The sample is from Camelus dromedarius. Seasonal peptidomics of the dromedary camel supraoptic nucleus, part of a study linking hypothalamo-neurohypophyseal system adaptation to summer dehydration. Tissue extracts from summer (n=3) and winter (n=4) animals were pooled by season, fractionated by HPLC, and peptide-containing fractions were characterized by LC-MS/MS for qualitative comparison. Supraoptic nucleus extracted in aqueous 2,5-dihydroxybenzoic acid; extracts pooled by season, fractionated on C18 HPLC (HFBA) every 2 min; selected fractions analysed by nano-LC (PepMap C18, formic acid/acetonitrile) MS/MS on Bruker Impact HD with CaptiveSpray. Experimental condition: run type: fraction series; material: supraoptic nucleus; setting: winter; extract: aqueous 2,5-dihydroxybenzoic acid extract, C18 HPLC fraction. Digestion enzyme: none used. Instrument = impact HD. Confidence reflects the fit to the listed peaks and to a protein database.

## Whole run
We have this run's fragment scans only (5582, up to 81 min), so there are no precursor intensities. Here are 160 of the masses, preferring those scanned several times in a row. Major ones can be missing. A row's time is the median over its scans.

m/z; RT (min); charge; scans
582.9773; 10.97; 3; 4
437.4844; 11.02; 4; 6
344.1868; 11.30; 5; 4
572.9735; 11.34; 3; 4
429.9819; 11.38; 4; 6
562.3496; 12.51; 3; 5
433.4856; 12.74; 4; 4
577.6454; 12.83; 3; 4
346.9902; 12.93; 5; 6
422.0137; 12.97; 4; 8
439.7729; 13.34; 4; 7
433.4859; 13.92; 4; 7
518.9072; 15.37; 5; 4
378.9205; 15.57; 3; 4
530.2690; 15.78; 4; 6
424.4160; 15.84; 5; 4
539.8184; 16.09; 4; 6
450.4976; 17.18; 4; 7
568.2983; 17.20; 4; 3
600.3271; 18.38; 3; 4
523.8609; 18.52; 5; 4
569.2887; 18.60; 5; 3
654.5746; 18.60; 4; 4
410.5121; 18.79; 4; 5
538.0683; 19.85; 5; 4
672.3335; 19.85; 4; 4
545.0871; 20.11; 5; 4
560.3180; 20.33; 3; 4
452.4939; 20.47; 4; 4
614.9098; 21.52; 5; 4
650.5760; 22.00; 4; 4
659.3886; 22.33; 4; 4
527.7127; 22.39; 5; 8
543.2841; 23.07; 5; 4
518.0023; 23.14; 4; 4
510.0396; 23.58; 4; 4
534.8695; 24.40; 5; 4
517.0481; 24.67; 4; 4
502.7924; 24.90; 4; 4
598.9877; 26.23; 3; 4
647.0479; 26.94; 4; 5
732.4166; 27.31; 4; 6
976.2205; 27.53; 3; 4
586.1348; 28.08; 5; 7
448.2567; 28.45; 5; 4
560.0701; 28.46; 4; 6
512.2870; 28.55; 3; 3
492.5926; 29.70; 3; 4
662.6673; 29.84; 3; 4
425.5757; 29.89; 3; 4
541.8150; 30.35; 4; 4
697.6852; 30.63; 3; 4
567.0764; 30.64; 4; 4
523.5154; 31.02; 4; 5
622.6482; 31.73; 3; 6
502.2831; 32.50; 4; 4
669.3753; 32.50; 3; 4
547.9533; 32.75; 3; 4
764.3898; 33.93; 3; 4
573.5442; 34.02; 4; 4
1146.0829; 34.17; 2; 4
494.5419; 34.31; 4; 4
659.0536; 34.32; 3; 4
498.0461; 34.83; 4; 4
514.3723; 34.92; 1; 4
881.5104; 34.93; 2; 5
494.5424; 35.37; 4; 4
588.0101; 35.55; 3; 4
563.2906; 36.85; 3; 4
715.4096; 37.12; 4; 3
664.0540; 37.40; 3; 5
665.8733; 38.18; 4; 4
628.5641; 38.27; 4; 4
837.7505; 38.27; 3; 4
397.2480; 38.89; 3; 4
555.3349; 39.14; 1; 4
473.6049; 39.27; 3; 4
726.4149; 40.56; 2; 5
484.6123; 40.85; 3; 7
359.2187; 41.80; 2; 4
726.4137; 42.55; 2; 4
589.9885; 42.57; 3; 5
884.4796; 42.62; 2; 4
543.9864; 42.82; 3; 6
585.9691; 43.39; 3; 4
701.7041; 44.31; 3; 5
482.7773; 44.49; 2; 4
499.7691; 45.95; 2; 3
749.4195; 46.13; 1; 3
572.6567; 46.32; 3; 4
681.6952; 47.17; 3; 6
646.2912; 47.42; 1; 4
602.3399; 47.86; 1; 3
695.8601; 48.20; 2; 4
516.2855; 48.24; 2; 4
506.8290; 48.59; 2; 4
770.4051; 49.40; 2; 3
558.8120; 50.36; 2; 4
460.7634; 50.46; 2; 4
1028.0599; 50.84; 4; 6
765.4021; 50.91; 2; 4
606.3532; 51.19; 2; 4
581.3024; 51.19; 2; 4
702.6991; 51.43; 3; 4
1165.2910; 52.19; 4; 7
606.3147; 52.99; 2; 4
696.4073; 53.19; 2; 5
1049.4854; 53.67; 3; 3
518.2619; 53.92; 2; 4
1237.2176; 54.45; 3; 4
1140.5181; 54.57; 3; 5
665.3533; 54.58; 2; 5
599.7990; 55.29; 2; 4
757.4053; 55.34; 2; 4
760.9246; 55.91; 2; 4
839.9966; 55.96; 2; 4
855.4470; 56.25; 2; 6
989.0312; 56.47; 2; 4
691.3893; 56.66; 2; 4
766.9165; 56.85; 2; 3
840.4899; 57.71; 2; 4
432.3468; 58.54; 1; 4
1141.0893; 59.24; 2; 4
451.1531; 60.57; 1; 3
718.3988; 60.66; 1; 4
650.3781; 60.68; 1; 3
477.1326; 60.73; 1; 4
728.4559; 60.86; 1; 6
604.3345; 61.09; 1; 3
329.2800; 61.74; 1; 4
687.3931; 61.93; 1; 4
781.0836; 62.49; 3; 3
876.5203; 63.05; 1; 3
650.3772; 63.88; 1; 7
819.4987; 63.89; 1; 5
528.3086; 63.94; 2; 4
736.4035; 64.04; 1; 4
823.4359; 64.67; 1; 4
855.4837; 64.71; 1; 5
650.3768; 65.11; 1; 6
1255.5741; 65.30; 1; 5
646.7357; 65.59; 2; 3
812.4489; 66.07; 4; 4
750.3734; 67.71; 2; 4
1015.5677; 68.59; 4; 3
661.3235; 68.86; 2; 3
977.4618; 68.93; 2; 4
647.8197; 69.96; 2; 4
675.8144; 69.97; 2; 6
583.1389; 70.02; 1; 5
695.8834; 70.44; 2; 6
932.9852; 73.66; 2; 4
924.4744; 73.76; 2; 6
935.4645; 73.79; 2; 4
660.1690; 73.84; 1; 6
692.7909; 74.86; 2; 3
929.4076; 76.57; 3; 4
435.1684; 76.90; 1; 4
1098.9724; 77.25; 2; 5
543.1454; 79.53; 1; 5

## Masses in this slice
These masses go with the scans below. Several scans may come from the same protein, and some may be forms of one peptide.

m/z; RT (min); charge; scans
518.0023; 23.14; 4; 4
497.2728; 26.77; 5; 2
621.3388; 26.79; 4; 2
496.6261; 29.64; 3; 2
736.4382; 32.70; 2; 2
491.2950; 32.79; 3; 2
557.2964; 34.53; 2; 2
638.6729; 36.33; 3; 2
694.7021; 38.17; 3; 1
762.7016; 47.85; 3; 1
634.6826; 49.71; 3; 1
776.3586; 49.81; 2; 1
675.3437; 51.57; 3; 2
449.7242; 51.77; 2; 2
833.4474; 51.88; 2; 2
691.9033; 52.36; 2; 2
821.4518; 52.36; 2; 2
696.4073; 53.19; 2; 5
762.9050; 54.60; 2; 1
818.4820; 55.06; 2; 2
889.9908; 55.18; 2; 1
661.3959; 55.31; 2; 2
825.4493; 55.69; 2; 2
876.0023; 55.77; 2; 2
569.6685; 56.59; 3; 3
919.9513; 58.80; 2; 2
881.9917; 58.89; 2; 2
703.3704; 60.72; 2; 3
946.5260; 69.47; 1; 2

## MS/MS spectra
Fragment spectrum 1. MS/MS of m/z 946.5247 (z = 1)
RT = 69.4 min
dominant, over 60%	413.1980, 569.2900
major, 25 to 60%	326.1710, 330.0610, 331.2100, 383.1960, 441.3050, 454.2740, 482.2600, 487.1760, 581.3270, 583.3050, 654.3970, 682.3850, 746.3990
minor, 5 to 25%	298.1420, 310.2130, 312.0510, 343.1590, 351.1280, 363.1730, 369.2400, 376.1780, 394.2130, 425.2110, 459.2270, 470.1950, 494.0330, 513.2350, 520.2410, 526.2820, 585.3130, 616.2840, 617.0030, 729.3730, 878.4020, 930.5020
Interpretation: ISPDLGVVF (95%)
Protein: Microtubule-associated protein 1B (Cadr_000004268, A0A5N4EDJ0)
Interpreted peaks: 413.1980 [b4], 526.2820 [b5], 583.3050 [b6], 746.3990 [y7]

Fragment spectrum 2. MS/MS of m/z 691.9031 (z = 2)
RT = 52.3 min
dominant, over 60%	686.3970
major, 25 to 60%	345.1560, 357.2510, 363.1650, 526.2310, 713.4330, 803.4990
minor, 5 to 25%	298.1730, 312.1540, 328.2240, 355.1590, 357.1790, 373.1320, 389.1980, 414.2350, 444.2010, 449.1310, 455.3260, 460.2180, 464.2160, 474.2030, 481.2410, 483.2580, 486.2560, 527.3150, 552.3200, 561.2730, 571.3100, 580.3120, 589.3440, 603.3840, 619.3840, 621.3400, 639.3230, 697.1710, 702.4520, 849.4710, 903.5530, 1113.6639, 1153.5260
Interpretation: PTAPNVTVTRLTL (90%)
Protein: Rho GDP-dissociation inhibitor 2 (Cadr_000029217, A0A5N4C5V8)
Interpreted peaks: 328.2240 [y3-H2O], 464.2160 [b5-NH3], 481.2410 [b5], 580.3120 [b6], 603.3840 [y5], 702.4520 [y6], 803.4990 [y7], 1113.6639 [y10]

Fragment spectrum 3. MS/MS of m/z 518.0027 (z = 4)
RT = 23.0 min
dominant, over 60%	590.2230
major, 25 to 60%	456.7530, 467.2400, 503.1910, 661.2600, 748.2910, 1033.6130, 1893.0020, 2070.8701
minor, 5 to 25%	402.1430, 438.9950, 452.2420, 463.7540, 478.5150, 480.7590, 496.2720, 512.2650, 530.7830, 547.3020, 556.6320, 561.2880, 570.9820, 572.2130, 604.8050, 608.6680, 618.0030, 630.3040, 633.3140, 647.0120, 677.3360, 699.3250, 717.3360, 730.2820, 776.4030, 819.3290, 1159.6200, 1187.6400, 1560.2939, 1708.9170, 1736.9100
Interpretation: RFYYSSGSSSPTHAKSAHV (90%)
Protein: Claudin-11 (Claudin-11, A0A5N4EK57)
Interpreted peaks: 467.2400 [b3], 561.2880 [y11++], 604.8050 [y12++], 630.3040 [b4], 633.3140 [y13++], 699.3250 [b5-H2O], 717.3360 [b5]

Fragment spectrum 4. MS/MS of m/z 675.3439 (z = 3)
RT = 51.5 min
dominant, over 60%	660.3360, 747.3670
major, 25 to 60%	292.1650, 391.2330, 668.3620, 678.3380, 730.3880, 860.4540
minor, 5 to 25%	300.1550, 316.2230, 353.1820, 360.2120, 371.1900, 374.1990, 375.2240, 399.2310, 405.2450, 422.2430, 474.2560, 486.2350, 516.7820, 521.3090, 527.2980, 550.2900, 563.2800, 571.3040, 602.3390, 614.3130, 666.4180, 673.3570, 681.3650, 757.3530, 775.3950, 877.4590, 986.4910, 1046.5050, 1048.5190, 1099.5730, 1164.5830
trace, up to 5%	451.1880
Interpretation: YKVPNGAFTGEISPGMIKD (99%)
Protein: Triosephosphate isomerase (Cadr_000029358, A0A5N4C6L9)
Interpreted peaks: 292.1650 [b2], 300.1550 [int. GEI], 375.2240 [y3], 391.2330 [b3], 527.2980 [int. PGMIK], 563.2800 [y5], 602.3390 [b5], 660.3360 [y6], 730.3880 [b7], 747.3670 [y7], 860.4540 [y8], 877.4590 [b8], 1046.5050 [y10], 1164.5830 [b11]

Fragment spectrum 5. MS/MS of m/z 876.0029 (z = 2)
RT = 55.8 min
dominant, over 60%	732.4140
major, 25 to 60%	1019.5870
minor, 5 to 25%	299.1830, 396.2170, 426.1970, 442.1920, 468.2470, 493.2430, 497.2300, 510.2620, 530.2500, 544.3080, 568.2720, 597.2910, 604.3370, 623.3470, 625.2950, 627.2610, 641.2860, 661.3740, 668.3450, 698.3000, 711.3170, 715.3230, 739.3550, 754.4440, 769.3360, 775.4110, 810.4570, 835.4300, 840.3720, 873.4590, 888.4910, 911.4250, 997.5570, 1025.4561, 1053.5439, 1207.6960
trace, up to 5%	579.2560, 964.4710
Interpretation: RAAPPPAAPPAPLGAGNLL (90%)
Protein: AP-2 complex subunit alpha (Cadr_000012047, A0A5N4DQF3)
Interpreted peaks: 299.1830 [b3], 544.3080 [y6], 661.3740 [b7], 732.4140 [b8], 754.4440 [y8], 810.4570 [b18++], 997.5570 [b11], 1019.5870 [y11], 1207.6960 [b13]

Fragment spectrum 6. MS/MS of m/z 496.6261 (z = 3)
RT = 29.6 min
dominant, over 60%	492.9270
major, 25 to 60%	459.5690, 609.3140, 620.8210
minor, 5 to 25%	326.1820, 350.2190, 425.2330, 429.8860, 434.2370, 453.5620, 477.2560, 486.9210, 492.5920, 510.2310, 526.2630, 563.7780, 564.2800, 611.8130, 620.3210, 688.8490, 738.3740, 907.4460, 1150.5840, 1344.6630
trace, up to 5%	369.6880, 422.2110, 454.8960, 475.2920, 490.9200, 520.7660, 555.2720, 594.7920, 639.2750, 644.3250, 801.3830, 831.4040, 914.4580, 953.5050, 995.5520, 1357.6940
Interpretation: M[Oxidation]LKGENLGKAIVKA (50%); IFRQLPESSLVKA (10%)
Protein: Prostaglandin reductase 1 (Cadr_000016032, A0A5N4EB94), if the peptide is right
Interpreted peaks under the best match: 475.2920 [precursor-CH4SO+++]

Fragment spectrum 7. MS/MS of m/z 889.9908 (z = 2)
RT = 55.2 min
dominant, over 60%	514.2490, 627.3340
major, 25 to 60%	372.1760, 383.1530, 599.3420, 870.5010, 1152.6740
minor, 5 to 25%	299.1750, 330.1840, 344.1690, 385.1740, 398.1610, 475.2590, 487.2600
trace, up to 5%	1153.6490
Interpretation: LEEAALPGQPVKAPVM[Oxidation]L (90%)
Protein: Amino acid transporter heavy chain SLC3A2 (Cadr_000014313, A0A5N4DNW8)
Interpreted peaks: 372.1760 [b3], 475.2590 [y4], 514.2490 [b5], 599.3420 [a6], 627.3340 [b6], 870.5010 [y8]

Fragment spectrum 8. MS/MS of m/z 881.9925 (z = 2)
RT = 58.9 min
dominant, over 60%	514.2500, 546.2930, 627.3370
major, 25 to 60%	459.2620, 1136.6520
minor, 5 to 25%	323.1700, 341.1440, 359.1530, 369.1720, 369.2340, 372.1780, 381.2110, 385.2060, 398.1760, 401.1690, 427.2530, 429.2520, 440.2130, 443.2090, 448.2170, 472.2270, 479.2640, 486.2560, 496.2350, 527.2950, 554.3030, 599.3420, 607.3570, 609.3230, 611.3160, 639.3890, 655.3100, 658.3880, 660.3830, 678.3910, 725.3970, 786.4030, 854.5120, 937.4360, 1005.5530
Against scan 7, the neutral mass is about 16.00 Da lighter. Shared peaks include that scan's b3, b5 and b6. Moved by the same mass: scan 7's y4 to 459.2620, y8 to 854.5120.
Interpretation: LEEAALPGQPVKAPVML (90%)
Protein: Amino acid transporter heavy chain SLC3A2 (Cadr_000014313, A0A5N4DNW8)
Interpreted peaks: 372.1780 [b3], 385.2060 [int. EAAL], 401.1690 [int. EEAA], 443.2090 [b4], 459.2620 [y4], 486.2560 [a5], 496.2350 [b5-H2O], 514.2500 [b5], 599.3420 [a6], 607.3570 [int. PGQPVK], 609.3230 [b6-H2O], 627.3370 [b6], 658.3880 [y6], 854.5120 [y8], 1136.6520 [y11]

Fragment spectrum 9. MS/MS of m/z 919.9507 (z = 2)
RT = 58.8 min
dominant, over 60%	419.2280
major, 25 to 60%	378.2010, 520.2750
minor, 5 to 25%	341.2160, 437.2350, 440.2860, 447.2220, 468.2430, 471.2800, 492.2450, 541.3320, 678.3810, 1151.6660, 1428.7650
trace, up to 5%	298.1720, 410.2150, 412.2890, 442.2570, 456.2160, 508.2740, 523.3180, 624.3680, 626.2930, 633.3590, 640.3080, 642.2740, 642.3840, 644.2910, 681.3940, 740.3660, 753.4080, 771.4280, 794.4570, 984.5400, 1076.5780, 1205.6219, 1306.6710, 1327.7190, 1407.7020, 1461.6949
Interpretation: FALDPDKPTNFTNPVY (90%)
Protein: Prolow-density lipoprotein receptor-related protein 1 (Cadr_000016564, A0A5N4DH70)
Interpreted peaks: 378.2010 [y3], 419.2280 [a4], 447.2220 [b4], 492.2450 [y4], 740.3660 [y6], 1461.6949 [b13]

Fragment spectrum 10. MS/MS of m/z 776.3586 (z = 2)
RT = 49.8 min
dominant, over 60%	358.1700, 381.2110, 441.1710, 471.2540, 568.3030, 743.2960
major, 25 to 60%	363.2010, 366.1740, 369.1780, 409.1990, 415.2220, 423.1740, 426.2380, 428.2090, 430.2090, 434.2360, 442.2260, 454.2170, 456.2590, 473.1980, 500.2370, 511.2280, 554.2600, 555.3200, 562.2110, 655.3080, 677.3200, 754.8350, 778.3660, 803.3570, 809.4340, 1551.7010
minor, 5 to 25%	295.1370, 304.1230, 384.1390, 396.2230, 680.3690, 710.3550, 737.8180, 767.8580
Interpretation: SHTDIRVPDFSDY (90%)
Protein: Cytochrome b-c1 complex subunit Rieske, mitochondrial (Cadr_000011449, A0A5N4DV04)
Interpreted peaks: 384.1390 [y3], 441.1710 [b4], 554.2600 [b5], 562.2110 [int. PDFSD], 655.3080 [y11-H2O++], 677.3200 [b12-NH3++], 710.3550 [b6], 743.2960 [y6], 767.8580 [precursor-NH3++], 809.4340 [b7], 1551.7010 [precursor]

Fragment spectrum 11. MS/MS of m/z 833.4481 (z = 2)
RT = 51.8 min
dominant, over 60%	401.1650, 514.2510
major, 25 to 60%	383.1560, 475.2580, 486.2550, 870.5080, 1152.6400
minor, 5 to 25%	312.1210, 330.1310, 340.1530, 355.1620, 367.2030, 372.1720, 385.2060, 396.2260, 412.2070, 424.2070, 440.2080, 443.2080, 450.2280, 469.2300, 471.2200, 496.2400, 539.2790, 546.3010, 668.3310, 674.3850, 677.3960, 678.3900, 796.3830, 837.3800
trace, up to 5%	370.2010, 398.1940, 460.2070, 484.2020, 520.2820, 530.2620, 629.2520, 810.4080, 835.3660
Against scan 7, the neutral mass is about 113.09 Da lighter. Recurring here: that scan's y4 and y8. Shifted by that mass: that scan's b5 to 401.1650 (b4 here), b6 to 514.2510 (b5 here).
Interpretation: EEAALPGQPVKAPVM[Oxidation]L (99%)
Protein: Amino acid transporter heavy chain SLC3A2 (Cadr_000014313, A0A5N4DNW8)
Interpreted peaks: 312.1210 [b3-H2O], 330.1310 [b3], 383.1560 [b4-H2O], 385.2060 [int. EAAL], 396.2260 [int. LPGQ], 401.1650 [b4], 475.2580 [y4], 486.2550 [a5], 496.2400 [b5-H2O], 514.2510 [b5], 546.3010 [y5], 668.3310 [b7], 674.3850 [y6], 796.3830 [b8], 870.5080 [y8], 1152.6400 [y11]

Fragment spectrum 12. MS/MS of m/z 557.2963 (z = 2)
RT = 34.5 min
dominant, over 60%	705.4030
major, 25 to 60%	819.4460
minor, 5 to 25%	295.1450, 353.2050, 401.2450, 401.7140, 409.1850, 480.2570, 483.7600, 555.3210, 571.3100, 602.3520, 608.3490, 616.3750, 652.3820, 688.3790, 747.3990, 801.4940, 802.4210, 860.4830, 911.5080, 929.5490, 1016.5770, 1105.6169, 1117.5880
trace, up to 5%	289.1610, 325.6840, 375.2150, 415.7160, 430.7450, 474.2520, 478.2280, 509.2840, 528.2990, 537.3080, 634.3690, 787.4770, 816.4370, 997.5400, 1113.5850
Interpretation: FFNPKSRFA (95%)
Protein: Clusterin (Clusterin, A0A5N4CB25)
Interpreted peaks: 295.1450 [b2], 353.2050 [y6++], 375.2150 [y3-H2O], 401.7140 [y7-NH3++], 409.1850 [b3], 480.2570 [y4], 483.7600 [y8++], 608.3490 [y5], 688.3790 [y6-NH3], 705.4030 [y6], 802.4210 [y7-NH3], 819.4460 [y7], 1113.5850 [precursor]

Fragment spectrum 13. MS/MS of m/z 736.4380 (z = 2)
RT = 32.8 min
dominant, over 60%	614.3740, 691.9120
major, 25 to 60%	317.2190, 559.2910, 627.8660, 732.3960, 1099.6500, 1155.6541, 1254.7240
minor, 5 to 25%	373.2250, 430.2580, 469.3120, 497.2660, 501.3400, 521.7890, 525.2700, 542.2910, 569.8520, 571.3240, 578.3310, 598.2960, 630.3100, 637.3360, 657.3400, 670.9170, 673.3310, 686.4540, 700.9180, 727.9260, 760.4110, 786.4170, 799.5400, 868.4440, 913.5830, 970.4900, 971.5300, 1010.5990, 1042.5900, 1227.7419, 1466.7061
Interpretation: MLKGENLGKAIVKA (99%)
Protein: Prostaglandin reductase 1 (Cadr_000016032, A0A5N4EB94)
Interpreted peaks: 317.2190 [y3], 373.2250 [b3], 501.3400 [y5], 521.7890 [b10++], 559.2910 [b5], 578.3310 [b11++], 614.3740 [y12++], 627.8660 [b12++], 670.9170 [y13++], 673.3310 [b6], 686.4540 [y7], 691.9120 [b13++], 727.9260 [precursor-NH3++], 786.4170 [b7], 799.5400 [y8], 913.5830 [y9], 971.5300 [b9], 1099.6500 [y11], 1155.6541 [b11], 1227.7419 [y12], 1254.7240 [b12]

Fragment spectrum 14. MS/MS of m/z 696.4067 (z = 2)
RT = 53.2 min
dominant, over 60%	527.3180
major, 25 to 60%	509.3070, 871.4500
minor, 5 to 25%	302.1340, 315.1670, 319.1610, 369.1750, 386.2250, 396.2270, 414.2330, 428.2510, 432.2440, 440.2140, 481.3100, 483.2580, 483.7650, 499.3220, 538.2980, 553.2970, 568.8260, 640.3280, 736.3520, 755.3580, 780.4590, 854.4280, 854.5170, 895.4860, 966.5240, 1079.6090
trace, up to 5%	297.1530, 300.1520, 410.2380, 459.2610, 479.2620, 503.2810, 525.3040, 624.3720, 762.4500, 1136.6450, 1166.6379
Against scan 8, this peptide measures about 371.17 Da lighter. Recurring here: that scan's y4, y8 and y11.
Interpretation: AALPGQPVKAPVML (90%)
Protein: Amino acid transporter heavy chain SLC3A2 (Cadr_000014313, A0A5N4DNW8)
Interpreted peaks: 410.2380 [b5], 459.2610 [y4], 538.2980 [b6], 568.8260 [y11++], 854.5170 [y8], 1136.6450 [y11]

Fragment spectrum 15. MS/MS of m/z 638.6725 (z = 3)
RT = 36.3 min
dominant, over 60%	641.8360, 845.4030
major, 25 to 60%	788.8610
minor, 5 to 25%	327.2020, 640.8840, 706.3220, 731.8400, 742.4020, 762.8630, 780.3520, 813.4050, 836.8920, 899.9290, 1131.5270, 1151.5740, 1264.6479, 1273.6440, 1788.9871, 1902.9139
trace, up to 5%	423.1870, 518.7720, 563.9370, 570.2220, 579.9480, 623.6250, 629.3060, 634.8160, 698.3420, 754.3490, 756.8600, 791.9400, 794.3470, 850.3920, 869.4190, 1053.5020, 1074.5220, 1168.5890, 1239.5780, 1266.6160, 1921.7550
Interpretation: AREVGNDVDAGERVKSVL (60%)
Protein: Chondroitin sulfate proteoglycan 5 (Cadr_000020279, A0A5N4CZJ8), if the peptide is right
Interpreted peaks: no ion series assigned

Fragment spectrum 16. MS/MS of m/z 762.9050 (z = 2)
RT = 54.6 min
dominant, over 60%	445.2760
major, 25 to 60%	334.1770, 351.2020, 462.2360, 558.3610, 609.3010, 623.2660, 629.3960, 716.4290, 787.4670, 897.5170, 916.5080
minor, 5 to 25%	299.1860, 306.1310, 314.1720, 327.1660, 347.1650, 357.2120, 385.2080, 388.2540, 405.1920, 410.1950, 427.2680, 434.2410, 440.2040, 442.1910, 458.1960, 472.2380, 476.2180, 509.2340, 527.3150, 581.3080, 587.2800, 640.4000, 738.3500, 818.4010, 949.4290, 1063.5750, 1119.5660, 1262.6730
Interpretation: YVAQFEASALGKQL (99%)
Protein: Apolipoprotein A-I (Cadr_000028932, A0A5N4C8W1)
Interpreted peaks: 334.1770 [b3], 388.2540 [y3], 427.2680 [y4-H2O], 434.2410 [a4], 445.2760 [y4], 462.2360 [b4], 558.3610 [y5], 581.3080 [a5], 609.3010 [b5], 629.3960 [y6], 716.4290 [y7], 738.3500 [b6], 787.4670 [y8], 916.5080 [y9], 1063.5750 [y10], 1262.6730 [y12]

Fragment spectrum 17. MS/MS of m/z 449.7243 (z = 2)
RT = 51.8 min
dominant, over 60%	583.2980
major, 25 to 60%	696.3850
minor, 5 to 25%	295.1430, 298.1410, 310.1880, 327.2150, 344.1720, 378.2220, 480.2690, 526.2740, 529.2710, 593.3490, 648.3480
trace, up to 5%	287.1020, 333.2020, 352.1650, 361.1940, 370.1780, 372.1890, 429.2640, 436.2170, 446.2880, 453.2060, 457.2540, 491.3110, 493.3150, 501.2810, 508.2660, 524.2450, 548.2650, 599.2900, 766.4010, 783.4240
Interpretation: DSLHQWL (40%); GTGPGTGPGAAG-[Amidated] (15%)
Interpreted peaks under the best match: 298.1410 [b3-H2O], 453.2060 [b4], 583.2980 [y4], 696.3850 [y5], 766.4010 [y6-NH3], 783.4240 [y6]

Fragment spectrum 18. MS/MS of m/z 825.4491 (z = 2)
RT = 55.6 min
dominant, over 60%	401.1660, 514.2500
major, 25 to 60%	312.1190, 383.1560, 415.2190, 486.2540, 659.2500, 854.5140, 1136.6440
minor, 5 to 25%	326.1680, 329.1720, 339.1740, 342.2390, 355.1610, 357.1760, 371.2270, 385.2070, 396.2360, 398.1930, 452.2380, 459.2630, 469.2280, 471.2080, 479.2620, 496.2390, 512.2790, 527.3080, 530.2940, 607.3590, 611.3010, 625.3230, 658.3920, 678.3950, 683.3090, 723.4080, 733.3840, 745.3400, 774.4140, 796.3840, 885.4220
Against scan 11, the neutral mass is about 16.00 Da lighter. The peaks in common include scan 11's b4, b5 and b8. Moved by the same mass: that scan's y4 to 459.2630, y5 to 530.2940, y6 to 658.3920, y8 to 854.5140, y11 to 1136.6440.
Interpretation: EEAALPGQPVKAPVML (90%)
Protein: Amino acid transporter heavy chain SLC3A2 (Cadr_000014313, A0A5N4DNW8)
Interpreted peaks: 312.1190 [b3-H2O], 383.1560 [b4-H2O], 385.2070 [int. EAAL], 401.1660 [b4], 459.2630 [y4], 479.2620 [int. PGQPV], 486.2540 [a5], 496.2390 [b5-H2O], 514.2500 [b5], 530.2940 [y5], 611.3010 [b6], 658.3920 [y6], 796.3840 [b8], 854.5140 [y8], 1136.6440 [y11]

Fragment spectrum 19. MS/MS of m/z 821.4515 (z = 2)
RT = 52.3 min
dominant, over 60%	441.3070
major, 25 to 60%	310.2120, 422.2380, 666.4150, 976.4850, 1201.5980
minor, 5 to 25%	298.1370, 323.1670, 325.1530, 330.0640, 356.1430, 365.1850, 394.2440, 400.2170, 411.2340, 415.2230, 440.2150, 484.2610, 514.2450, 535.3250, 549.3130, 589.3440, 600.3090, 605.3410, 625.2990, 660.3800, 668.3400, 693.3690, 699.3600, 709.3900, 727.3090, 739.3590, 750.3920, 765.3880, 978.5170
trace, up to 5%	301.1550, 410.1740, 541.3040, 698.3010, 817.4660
Interpretation: AINHLGSGPEPQPVIL (90%)
Protein: Neural cell adhesion molecule L1-like protein (Cadr_000020600, A0A5N4CZZ6)
Interpreted peaks: 310.2120 [int. PVI], 415.2230 [b9-H2O++], 422.2380 [int. PQPV], 441.3070 [y4], 535.3250 [int. PQPVI], 549.3130 [b5], 666.4150 [y6], 693.3690 [b7], 699.3600 [b14++], 750.3920 [b8], 976.4850 [b10], 1201.5980 [b12]

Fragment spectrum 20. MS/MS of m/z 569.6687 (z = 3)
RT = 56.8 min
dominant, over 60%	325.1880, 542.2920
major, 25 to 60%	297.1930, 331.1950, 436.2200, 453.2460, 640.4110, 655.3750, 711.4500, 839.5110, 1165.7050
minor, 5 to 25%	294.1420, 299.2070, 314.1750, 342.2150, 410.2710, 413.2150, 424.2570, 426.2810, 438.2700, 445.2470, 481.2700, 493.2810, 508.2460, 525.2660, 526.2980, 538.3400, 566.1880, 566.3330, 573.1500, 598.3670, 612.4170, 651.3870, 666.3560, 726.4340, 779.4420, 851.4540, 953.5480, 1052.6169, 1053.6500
Interpretation: LGRVTIAQGGVLPNIQA (99%)
Protein: Histone H2A (Cadr_000005098, A0A5N4ECK2)
Interpreted peaks: 325.1880 [int. LPN], 331.1950 [y3], 424.2570 [int. VLPN], 426.2810 [b4], 438.2700 [int. LPNI], 453.2460 [int. PNIQ], 525.2660 [y5-NH3], 542.2920 [y5], 612.4170 [a6], 640.4110 [b6], 655.3750 [y6], 711.4500 [b7], 839.5110 [b8], 851.4540 [y9-NH3], 953.5480 [b10], 1052.6169 [b11], 1165.7050 [b12]

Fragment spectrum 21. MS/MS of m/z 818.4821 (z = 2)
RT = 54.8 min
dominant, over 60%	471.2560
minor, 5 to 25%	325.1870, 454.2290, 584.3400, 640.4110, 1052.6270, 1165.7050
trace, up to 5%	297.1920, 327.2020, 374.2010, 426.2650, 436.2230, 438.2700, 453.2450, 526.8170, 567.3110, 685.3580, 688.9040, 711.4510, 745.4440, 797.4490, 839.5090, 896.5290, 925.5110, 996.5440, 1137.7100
Relative to scan 20, this peptide measures about 71.03 Da lighter. Recurring here: that scan's b6, b7, b8, b11 and b12. Moved by the same mass: scan 20's y5 to 471.2560 (y4 here), y6 to 584.3400 (y5 here).
Interpretation: LGRVTIAQGGVLPNIQ (99%)
Protein: Histone H2A (Cadr_000005098, A0A5N4ECK2)
Interpreted peaks: 325.1870 [int. LPN], 327.2020 [int. GGVL], 374.2010 [y3], 438.2700 [int. LPNI], 453.2450 [y4-H2O], 454.2290 [y4-NH3], 471.2560 [y4], 526.8170 [b11++], 567.3110 [y5-NH3], 584.3400 [y5], 640.4110 [b6], 688.9040 [b14++], 711.4510 [b7], 745.4440 [b15++], 797.4490 [y8], 839.5090 [b8], 896.5290 [b9], 925.5110 [y9], 996.5440 [y10], 1052.6270 [b11], 1137.7100 [a12], 1165.7050 [b12]

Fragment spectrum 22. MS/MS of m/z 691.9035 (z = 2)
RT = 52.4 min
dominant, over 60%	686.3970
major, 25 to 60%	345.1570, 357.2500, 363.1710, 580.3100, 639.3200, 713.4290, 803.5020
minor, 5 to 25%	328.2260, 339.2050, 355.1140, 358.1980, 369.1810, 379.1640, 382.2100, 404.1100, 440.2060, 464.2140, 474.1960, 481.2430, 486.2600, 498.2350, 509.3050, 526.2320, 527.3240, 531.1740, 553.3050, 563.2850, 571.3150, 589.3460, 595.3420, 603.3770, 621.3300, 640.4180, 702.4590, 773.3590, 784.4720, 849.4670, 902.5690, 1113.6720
Same precursor as scan 2 and at about the same time. Recurring here: scan 2's b5, b6, y5, y6, y7 and y10.
Interpretation: PTAPNVTVTRLTL (90%)
Protein: Rho GDP-dissociation inhibitor 2 (Cadr_000029217, A0A5N4C5V8)
Interpreted peaks: 328.2260 [y3-H2O], 382.2100 [int. APNV], 464.2140 [b5-NH3], 481.2430 [b5], 563.2850 [b6-NH3], 580.3100 [b6], 603.3770 [y5], 702.4590 [y6], 803.5020 [y7], 902.5690 [y8], 1113.6720 [y10]

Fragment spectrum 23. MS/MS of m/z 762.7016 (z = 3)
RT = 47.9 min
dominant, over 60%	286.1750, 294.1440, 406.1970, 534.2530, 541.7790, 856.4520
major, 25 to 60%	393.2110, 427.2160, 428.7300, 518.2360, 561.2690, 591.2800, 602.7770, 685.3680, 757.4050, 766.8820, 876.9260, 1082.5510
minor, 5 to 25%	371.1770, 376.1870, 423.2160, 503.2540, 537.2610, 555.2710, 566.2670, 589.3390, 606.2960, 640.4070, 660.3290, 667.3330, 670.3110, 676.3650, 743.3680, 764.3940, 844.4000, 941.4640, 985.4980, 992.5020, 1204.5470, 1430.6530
Interpretation: YLEQGGDPSKEPEPVVHYEI (90%)
Protein: NADH dehydrogenase [ubiquinone] 1 beta subcomplex subunit 8 (Cadr_000009437, A0A5N4DKV3)
Interpreted peaks: 406.1970 [b3], 428.7300 [y7++], 534.2530 [b4], 541.7790 [y9++], 561.2690 [y4], 591.2800 [b5], 602.7770 [b11++], 606.2960 [y10++], 660.3290 [y5], 856.4520 [y7], 876.9260 [y16++], 985.4980 [y8], 1082.5510 [y9], 1204.5470 [b11], 1430.6530 [b13]

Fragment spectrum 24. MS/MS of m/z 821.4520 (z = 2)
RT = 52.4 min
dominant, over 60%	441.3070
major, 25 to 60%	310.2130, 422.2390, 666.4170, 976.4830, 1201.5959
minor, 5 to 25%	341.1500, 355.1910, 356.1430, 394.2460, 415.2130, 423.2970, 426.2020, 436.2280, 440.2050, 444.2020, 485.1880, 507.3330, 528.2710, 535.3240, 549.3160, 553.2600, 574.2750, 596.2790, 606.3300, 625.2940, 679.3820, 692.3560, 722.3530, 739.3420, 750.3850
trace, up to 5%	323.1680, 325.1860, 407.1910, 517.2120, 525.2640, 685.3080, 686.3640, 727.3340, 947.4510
The same precursor as scan 19 and at about the same time. Shared peaks include that scan's b5, b8, b10, b12, y4 and y6.
Interpretation: AINHLGSGPEPQPVIL (90%)
Protein: Neural cell adhesion molecule L1-like protein (Cadr_000020600, A0A5N4CZZ6)
Interpreted peaks: 310.2130 [int. PVI], 323.1680 [int. PQP], 325.1860 [int. QPV], 415.2130 [b9-H2O++], 422.2390 [int. PQPV], 423.2970 [y4-H2O], 436.2280 [b4], 441.3070 [y4], 528.2710 [b11-H2O++], 535.3240 [int. PQPVI], 549.3160 [b5], 606.3300 [b6], 666.4170 [y6], 750.3850 [b8], 976.4830 [b10], 1201.5959 [b12]

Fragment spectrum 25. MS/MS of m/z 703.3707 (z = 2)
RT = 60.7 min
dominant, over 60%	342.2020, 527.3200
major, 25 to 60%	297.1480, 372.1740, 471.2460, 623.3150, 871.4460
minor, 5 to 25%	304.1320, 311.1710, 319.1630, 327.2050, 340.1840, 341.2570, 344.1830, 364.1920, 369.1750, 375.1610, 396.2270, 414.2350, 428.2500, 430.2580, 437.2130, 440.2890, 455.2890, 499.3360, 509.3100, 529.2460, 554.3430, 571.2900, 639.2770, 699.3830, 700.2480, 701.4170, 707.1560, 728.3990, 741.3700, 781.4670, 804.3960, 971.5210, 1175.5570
Interpretation: [Acetyl]-SLEVTRATAGM[Oxidation]VL (90%)
Protein: Asparagine--tRNA ligase, cytoplasmic (Cadr_000027637, A0A5N4CBH4)
Interpreted peaks: 344.1830 [a3], 372.1740 [b3], 471.2460 [b4], 728.3990 [b6], 971.5210 [b9], 1175.5570 [b11]

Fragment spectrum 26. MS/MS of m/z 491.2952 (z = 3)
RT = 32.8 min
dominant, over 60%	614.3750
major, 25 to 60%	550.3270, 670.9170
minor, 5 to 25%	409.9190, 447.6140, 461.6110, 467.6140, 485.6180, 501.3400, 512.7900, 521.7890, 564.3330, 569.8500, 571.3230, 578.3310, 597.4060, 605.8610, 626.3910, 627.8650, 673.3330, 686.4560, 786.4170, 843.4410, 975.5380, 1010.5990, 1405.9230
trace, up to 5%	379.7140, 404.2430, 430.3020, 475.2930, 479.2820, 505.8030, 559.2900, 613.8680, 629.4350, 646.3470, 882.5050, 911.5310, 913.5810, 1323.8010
The same neutral mass as scan 13, at another charge and at about the same time. Recurring here: that scan's b10++, b11++, b12++, y5, y7, y9, y12++ and y13++.
Interpretation: MLKGENLGKAIVKA (99%)
Protein: Prostaglandin reductase 1 (Cadr_000016032, A0A5N4EB94)
Interpreted peaks: 409.9190 [y12+++], 430.3020 [y4], 447.6140 [y13+++], 485.6180 [precursor-NH3+++], 501.3400 [y5], 521.7890 [b10++], 550.3270 [y11++], 559.2900 [b5], 578.3310 [b11++], 605.8610 [y12-NH3++], 614.3750 [y12++], 627.8650 [b12++], 629.4350 [y6], 670.9170 [y13++], 673.3330 [b6], 686.4560 [y7], 786.4170 [b7], 843.4410 [b8], 913.5810 [y9], 1323.8010 [y13-NH3]

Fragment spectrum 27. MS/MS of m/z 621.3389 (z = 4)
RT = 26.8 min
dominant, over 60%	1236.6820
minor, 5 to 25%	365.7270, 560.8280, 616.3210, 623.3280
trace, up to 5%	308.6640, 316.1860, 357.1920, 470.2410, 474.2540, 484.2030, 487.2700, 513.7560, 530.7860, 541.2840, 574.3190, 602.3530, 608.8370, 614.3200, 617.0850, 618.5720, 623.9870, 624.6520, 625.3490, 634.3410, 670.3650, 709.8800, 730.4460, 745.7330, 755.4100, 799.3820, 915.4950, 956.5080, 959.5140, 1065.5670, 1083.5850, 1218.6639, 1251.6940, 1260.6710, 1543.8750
Interpretation: PAYRQPPESLKLEAGDKKPETK (90%)
Protein: NADH dehydrogenase [ubiquinone] iron-sulfur protein 3, mitochondrial (Cadr_000014632, A0A5N4DL89)
Interpreted peaks: 308.6640 [b5++], 357.1920 [b6++], 365.7270 [y6++], 470.2410 [b8++], 474.2540 [y4], 487.2700 [y9++], 513.7560 [b9++], 602.3530 [y5], 616.3210 [b5], 617.0850 [precursor-NH3++++], 634.3410 [b11++], 670.3650 [b18+++], 730.4460 [y6], 745.7330 [b20+++], 755.4100 [b13++], 956.5080 [y9-NH3], 1543.8750 [y14]

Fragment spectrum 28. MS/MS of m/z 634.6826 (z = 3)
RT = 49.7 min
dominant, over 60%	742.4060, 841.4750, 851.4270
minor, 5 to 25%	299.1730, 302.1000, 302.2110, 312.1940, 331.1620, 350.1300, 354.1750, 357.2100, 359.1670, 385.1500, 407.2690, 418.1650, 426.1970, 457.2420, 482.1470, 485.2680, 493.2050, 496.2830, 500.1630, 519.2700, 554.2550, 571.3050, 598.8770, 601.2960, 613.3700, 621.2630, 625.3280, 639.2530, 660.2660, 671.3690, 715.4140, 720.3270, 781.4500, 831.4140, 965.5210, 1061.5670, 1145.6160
Interpretation: KLQSDVAVPIPEEHQVL (90%)
Protein: Quinone oxidoreductase (Cadr_000014121, A0A5N4DC79)
Interpreted peaks: 493.2050 [int. PEEH], 496.2830 [y4], 621.2630 [int. PEEHQ], 625.3280 [y5], 671.3690 [b6], 720.3270 [int. PEEHQV], 742.4060 [b7], 841.4750 [b8], 851.4270 [y7], 1061.5670 [y9]

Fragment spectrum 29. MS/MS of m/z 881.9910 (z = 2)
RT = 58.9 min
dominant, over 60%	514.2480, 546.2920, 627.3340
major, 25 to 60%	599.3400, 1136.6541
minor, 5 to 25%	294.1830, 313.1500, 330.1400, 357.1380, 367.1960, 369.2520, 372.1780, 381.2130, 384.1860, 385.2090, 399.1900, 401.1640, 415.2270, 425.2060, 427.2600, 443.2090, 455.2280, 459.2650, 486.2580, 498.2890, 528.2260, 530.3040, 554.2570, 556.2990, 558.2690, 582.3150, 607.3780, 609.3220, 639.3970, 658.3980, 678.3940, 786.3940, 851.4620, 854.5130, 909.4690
Same precursor as scan 8 and at about the same time. Recurring here: scan 8's b3, b4, b5, b6, y4, y6, y8 and y11.
Interpretation: LEEAALPGQPVKAPVML (99%)
Protein: Amino acid transporter heavy chain SLC3A2 (Cadr_000014313, A0A5N4DNW8)
Interpreted peaks: 372.1780 [b3], 385.2090 [int. EAAL], 425.2060 [b4-H2O], 443.2090 [b4], 459.2650 [y4], 486.2580 [a5], 514.2480 [b5], 530.3040 [y5], 599.3400 [a6], 609.3220 [b6-H2O], 627.3340 [b6], 658.3980 [y6], 854.5130 [y8], 909.4690 [b9], 1136.6541 [y11]

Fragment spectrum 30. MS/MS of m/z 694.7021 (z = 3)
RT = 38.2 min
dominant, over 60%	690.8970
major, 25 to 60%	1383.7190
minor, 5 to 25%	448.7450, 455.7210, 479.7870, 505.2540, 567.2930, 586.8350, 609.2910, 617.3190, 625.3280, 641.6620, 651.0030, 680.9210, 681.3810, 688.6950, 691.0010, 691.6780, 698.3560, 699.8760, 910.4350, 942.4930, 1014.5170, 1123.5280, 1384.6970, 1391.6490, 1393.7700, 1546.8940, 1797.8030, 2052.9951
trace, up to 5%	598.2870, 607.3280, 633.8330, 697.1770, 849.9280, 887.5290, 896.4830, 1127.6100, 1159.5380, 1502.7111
Interpretation: APAREVGNDVDAGERVKSVL (90%)
Protein: Chondroitin sulfate proteoglycan 5 (Cadr_000020279, A0A5N4CZJ8)
Interpreted peaks: 455.7210 [b9++], 479.7870 [y9++], 505.2540 [b10++], 586.8350 [y11++], 598.2870 [b12++], 688.6950 [precursor-H2O+++], 887.5290 [y8], 910.4350 [b9], 1383.7190 [y13-H2O], 1384.6970 [y13-NH3]

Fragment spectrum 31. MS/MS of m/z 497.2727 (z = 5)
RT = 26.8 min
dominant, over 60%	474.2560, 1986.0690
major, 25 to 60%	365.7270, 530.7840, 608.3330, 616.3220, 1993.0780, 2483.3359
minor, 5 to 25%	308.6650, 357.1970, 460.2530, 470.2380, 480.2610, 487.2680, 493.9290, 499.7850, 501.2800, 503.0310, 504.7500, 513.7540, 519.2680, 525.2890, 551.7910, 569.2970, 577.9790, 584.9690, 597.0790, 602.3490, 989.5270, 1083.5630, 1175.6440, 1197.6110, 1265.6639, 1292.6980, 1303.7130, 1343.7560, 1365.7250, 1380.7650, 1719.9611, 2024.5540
The same neutral mass as scan 27, at another charge and at about the same time. The peaks in common include that scan's b5, b5++, b8++, b9++, y4, y5, y6++ and y9++.
Interpretation: PAYRQPPESLKLEAGDKKPETK (99%)
Protein: NADH dehydrogenase [ubiquinone] iron-sulfur protein 3, mitochondrial (Cadr_000014632, A0A5N4DL89)
Interpreted peaks: 308.6650 [b5++], 365.7270 [y6++], 470.2380 [b8++], 474.2560 [y4], 487.2680 [y9++], 504.7500 [b9-H2O++], 513.7540 [b9++], 519.2680 [int. AYRQ], 551.7910 [y10++], 584.9690 [b16+++], 602.3490 [y5], 608.3330 [y11++], 616.3220 [b5], 989.5270 [y18-NH3++], 1343.7560 [y12], 1380.7650 [b12]

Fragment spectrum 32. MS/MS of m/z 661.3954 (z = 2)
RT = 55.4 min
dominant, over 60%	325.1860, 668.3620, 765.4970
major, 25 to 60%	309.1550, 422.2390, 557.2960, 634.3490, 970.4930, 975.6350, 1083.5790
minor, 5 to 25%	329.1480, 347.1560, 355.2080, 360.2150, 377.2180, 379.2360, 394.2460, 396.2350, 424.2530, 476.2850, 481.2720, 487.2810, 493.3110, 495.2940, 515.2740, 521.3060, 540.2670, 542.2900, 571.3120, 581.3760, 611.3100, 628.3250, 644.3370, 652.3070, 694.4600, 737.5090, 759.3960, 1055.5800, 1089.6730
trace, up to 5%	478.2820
Interpretation: PTRIILAPINVD (99%)
Protein: Contactin-1 (Cadr_000016979, A0A5N4DEP6)
Interpreted peaks: 325.1860 [int. PIN], 329.1480 [y3-H2O], 347.1560 [y3], 355.2080 [b3], 424.2530 [int. PINV], 540.2670 [y5-NH3], 557.2960 [y5], 581.3760 [b5], 628.3250 [y6], 694.4600 [b6], 765.4970 [b7], 975.6350 [b9], 1089.6730 [b10]

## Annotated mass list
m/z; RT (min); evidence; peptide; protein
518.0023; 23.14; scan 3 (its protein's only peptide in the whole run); RFYYSSGSSSPTHAKSAHV; Claudin-11 (rests on one peptide)
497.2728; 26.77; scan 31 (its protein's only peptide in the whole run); PAYRQPPESLKLEAGDKKPETK; NADH dehydrogenase [ubiquinone] iron-sulfur protein 3, mitochondrial (A0A5N4DL89) (rests on one peptide)
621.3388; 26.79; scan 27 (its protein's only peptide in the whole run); PAYRQPPESLKLEAGDKKPETK; NADH dehydrogenase [ubiquinone] iron-sulfur protein 3, mitochondrial (A0A5N4DL89) (rests on one peptide)
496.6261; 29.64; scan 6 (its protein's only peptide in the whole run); M[Oxidation]LKGENLGKAIVKA (uncertain); Prostaglandin reductase 1 (A0A5N4EB94), if the peptide is right (rests on one peptide)
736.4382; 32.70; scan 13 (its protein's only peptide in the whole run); MLKGENLGKAIVKA; Prostaglandin reductase 1 (A0A5N4EB94) (rests on one peptide)
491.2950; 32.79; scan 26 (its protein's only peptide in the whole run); MLKGENLGKAIVKA; Prostaglandin reductase 1 (A0A5N4EB94) (rests on one peptide)
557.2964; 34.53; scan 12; FFNPKSRFA; Clusterin
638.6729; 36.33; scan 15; AREVGNDVDAGERVKSVL (uncertain); Chondroitin sulfate proteoglycan 5 (A0A5N4CZJ8), if the peptide is right
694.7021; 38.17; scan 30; APAREVGNDVDAGERVKSVL; Chondroitin sulfate proteoglycan 5 (A0A5N4CZJ8)
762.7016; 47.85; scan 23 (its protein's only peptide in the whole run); YLEQGGDPSKEPEPVVHYEI; NADH dehydrogenase [ubiquinone] 1 beta subcomplex subunit 8 (A0A5N4DKV3) (rests on one peptide)
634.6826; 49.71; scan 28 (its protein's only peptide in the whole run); KLQSDVAVPIPEEHQVL; Quinone oxidoreductase (A0A5N4DC79) (rests on one peptide)
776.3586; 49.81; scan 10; SHTDIRVPDFSDY; Cytochrome b-c1 complex subunit Rieske, mitochondrial (A0A5N4DV04)
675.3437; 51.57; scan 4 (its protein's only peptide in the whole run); YKVPNGAFTGEISPGMIKD; Triosephosphate isomerase (A0A5N4C6L9) (rests on one peptide)
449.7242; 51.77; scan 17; DSLHQWL (only a guess); -
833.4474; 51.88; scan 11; EEAALPGQPVKAPVM[Oxidation]L; Amino acid transporter heavy chain SLC3A2 (A0A5N4DNW8)
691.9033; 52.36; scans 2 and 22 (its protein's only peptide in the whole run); PTAPNVTVTRLTL; Rho GDP-dissociation inhibitor 2 (A0A5N4C5V8) (rests on one peptide)
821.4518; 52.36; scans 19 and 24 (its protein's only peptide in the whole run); AINHLGSGPEPQPVIL; Neural cell adhesion molecule L1-like protein (A0A5N4CZZ6) (rests on one peptide)
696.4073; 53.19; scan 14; AALPGQPVKAPVML; Amino acid transporter heavy chain SLC3A2 (A0A5N4DNW8)
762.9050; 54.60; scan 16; YVAQFEASALGKQL; Apolipoprotein A-I (A0A5N4C8W1)
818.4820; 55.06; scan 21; LGRVTIAQGGVLPNIQ; Histone H2A (A0A5N4ECK2)
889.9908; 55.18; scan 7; LEEAALPGQPVKAPVM[Oxidation]L; Amino acid transporter heavy chain SLC3A2 (A0A5N4DNW8)
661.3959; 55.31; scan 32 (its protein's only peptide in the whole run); PTRIILAPINVD; Contactin-1 (A0A5N4DEP6) (rests on one peptide)
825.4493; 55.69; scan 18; EEAALPGQPVKAPVML; Amino acid transporter heavy chain SLC3A2 (A0A5N4DNW8)
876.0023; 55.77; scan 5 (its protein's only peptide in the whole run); RAAPPPAAPPAPLGAGNLL; AP-2 complex subunit alpha (A0A5N4DQF3) (rests on one peptide)
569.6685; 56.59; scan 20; LGRVTIAQGGVLPNIQA; Histone H2A (A0A5N4ECK2)
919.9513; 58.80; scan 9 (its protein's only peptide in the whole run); FALDPDKPTNFTNPVY; Prolow-density lipoprotein receptor-related protein 1 (A0A5N4DH70) (rests on one peptide)
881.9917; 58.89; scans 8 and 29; LEEAALPGQPVKAPVML; Amino acid transporter heavy chain SLC3A2 (A0A5N4DNW8)
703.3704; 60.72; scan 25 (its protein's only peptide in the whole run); [Acetyl]-SLEVTRATAGM[Oxidation]VL; Asparagine--tRNA ligase, cytoplasmic (A0A5N4CBH4) (rests on one peptide)
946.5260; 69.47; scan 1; ISPDLGVVF; Microtubule-associated protein 1B (A0A5N4EDJ0)

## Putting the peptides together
- Scans 7, 8, 11, 14, 18 and 29: 3 peptides of Amino acid transporter heavy chain SLC3A2 (Cadr_000014313, A0A5N4DNW8). These scans cover residues 390-406 of its 546 residues.
- Scans 20 and 21: 2 peptides of Histone H2A (Cadr_000005098, A0A5N4ECK2). These scans cover residues 98-114 of its 130 residues.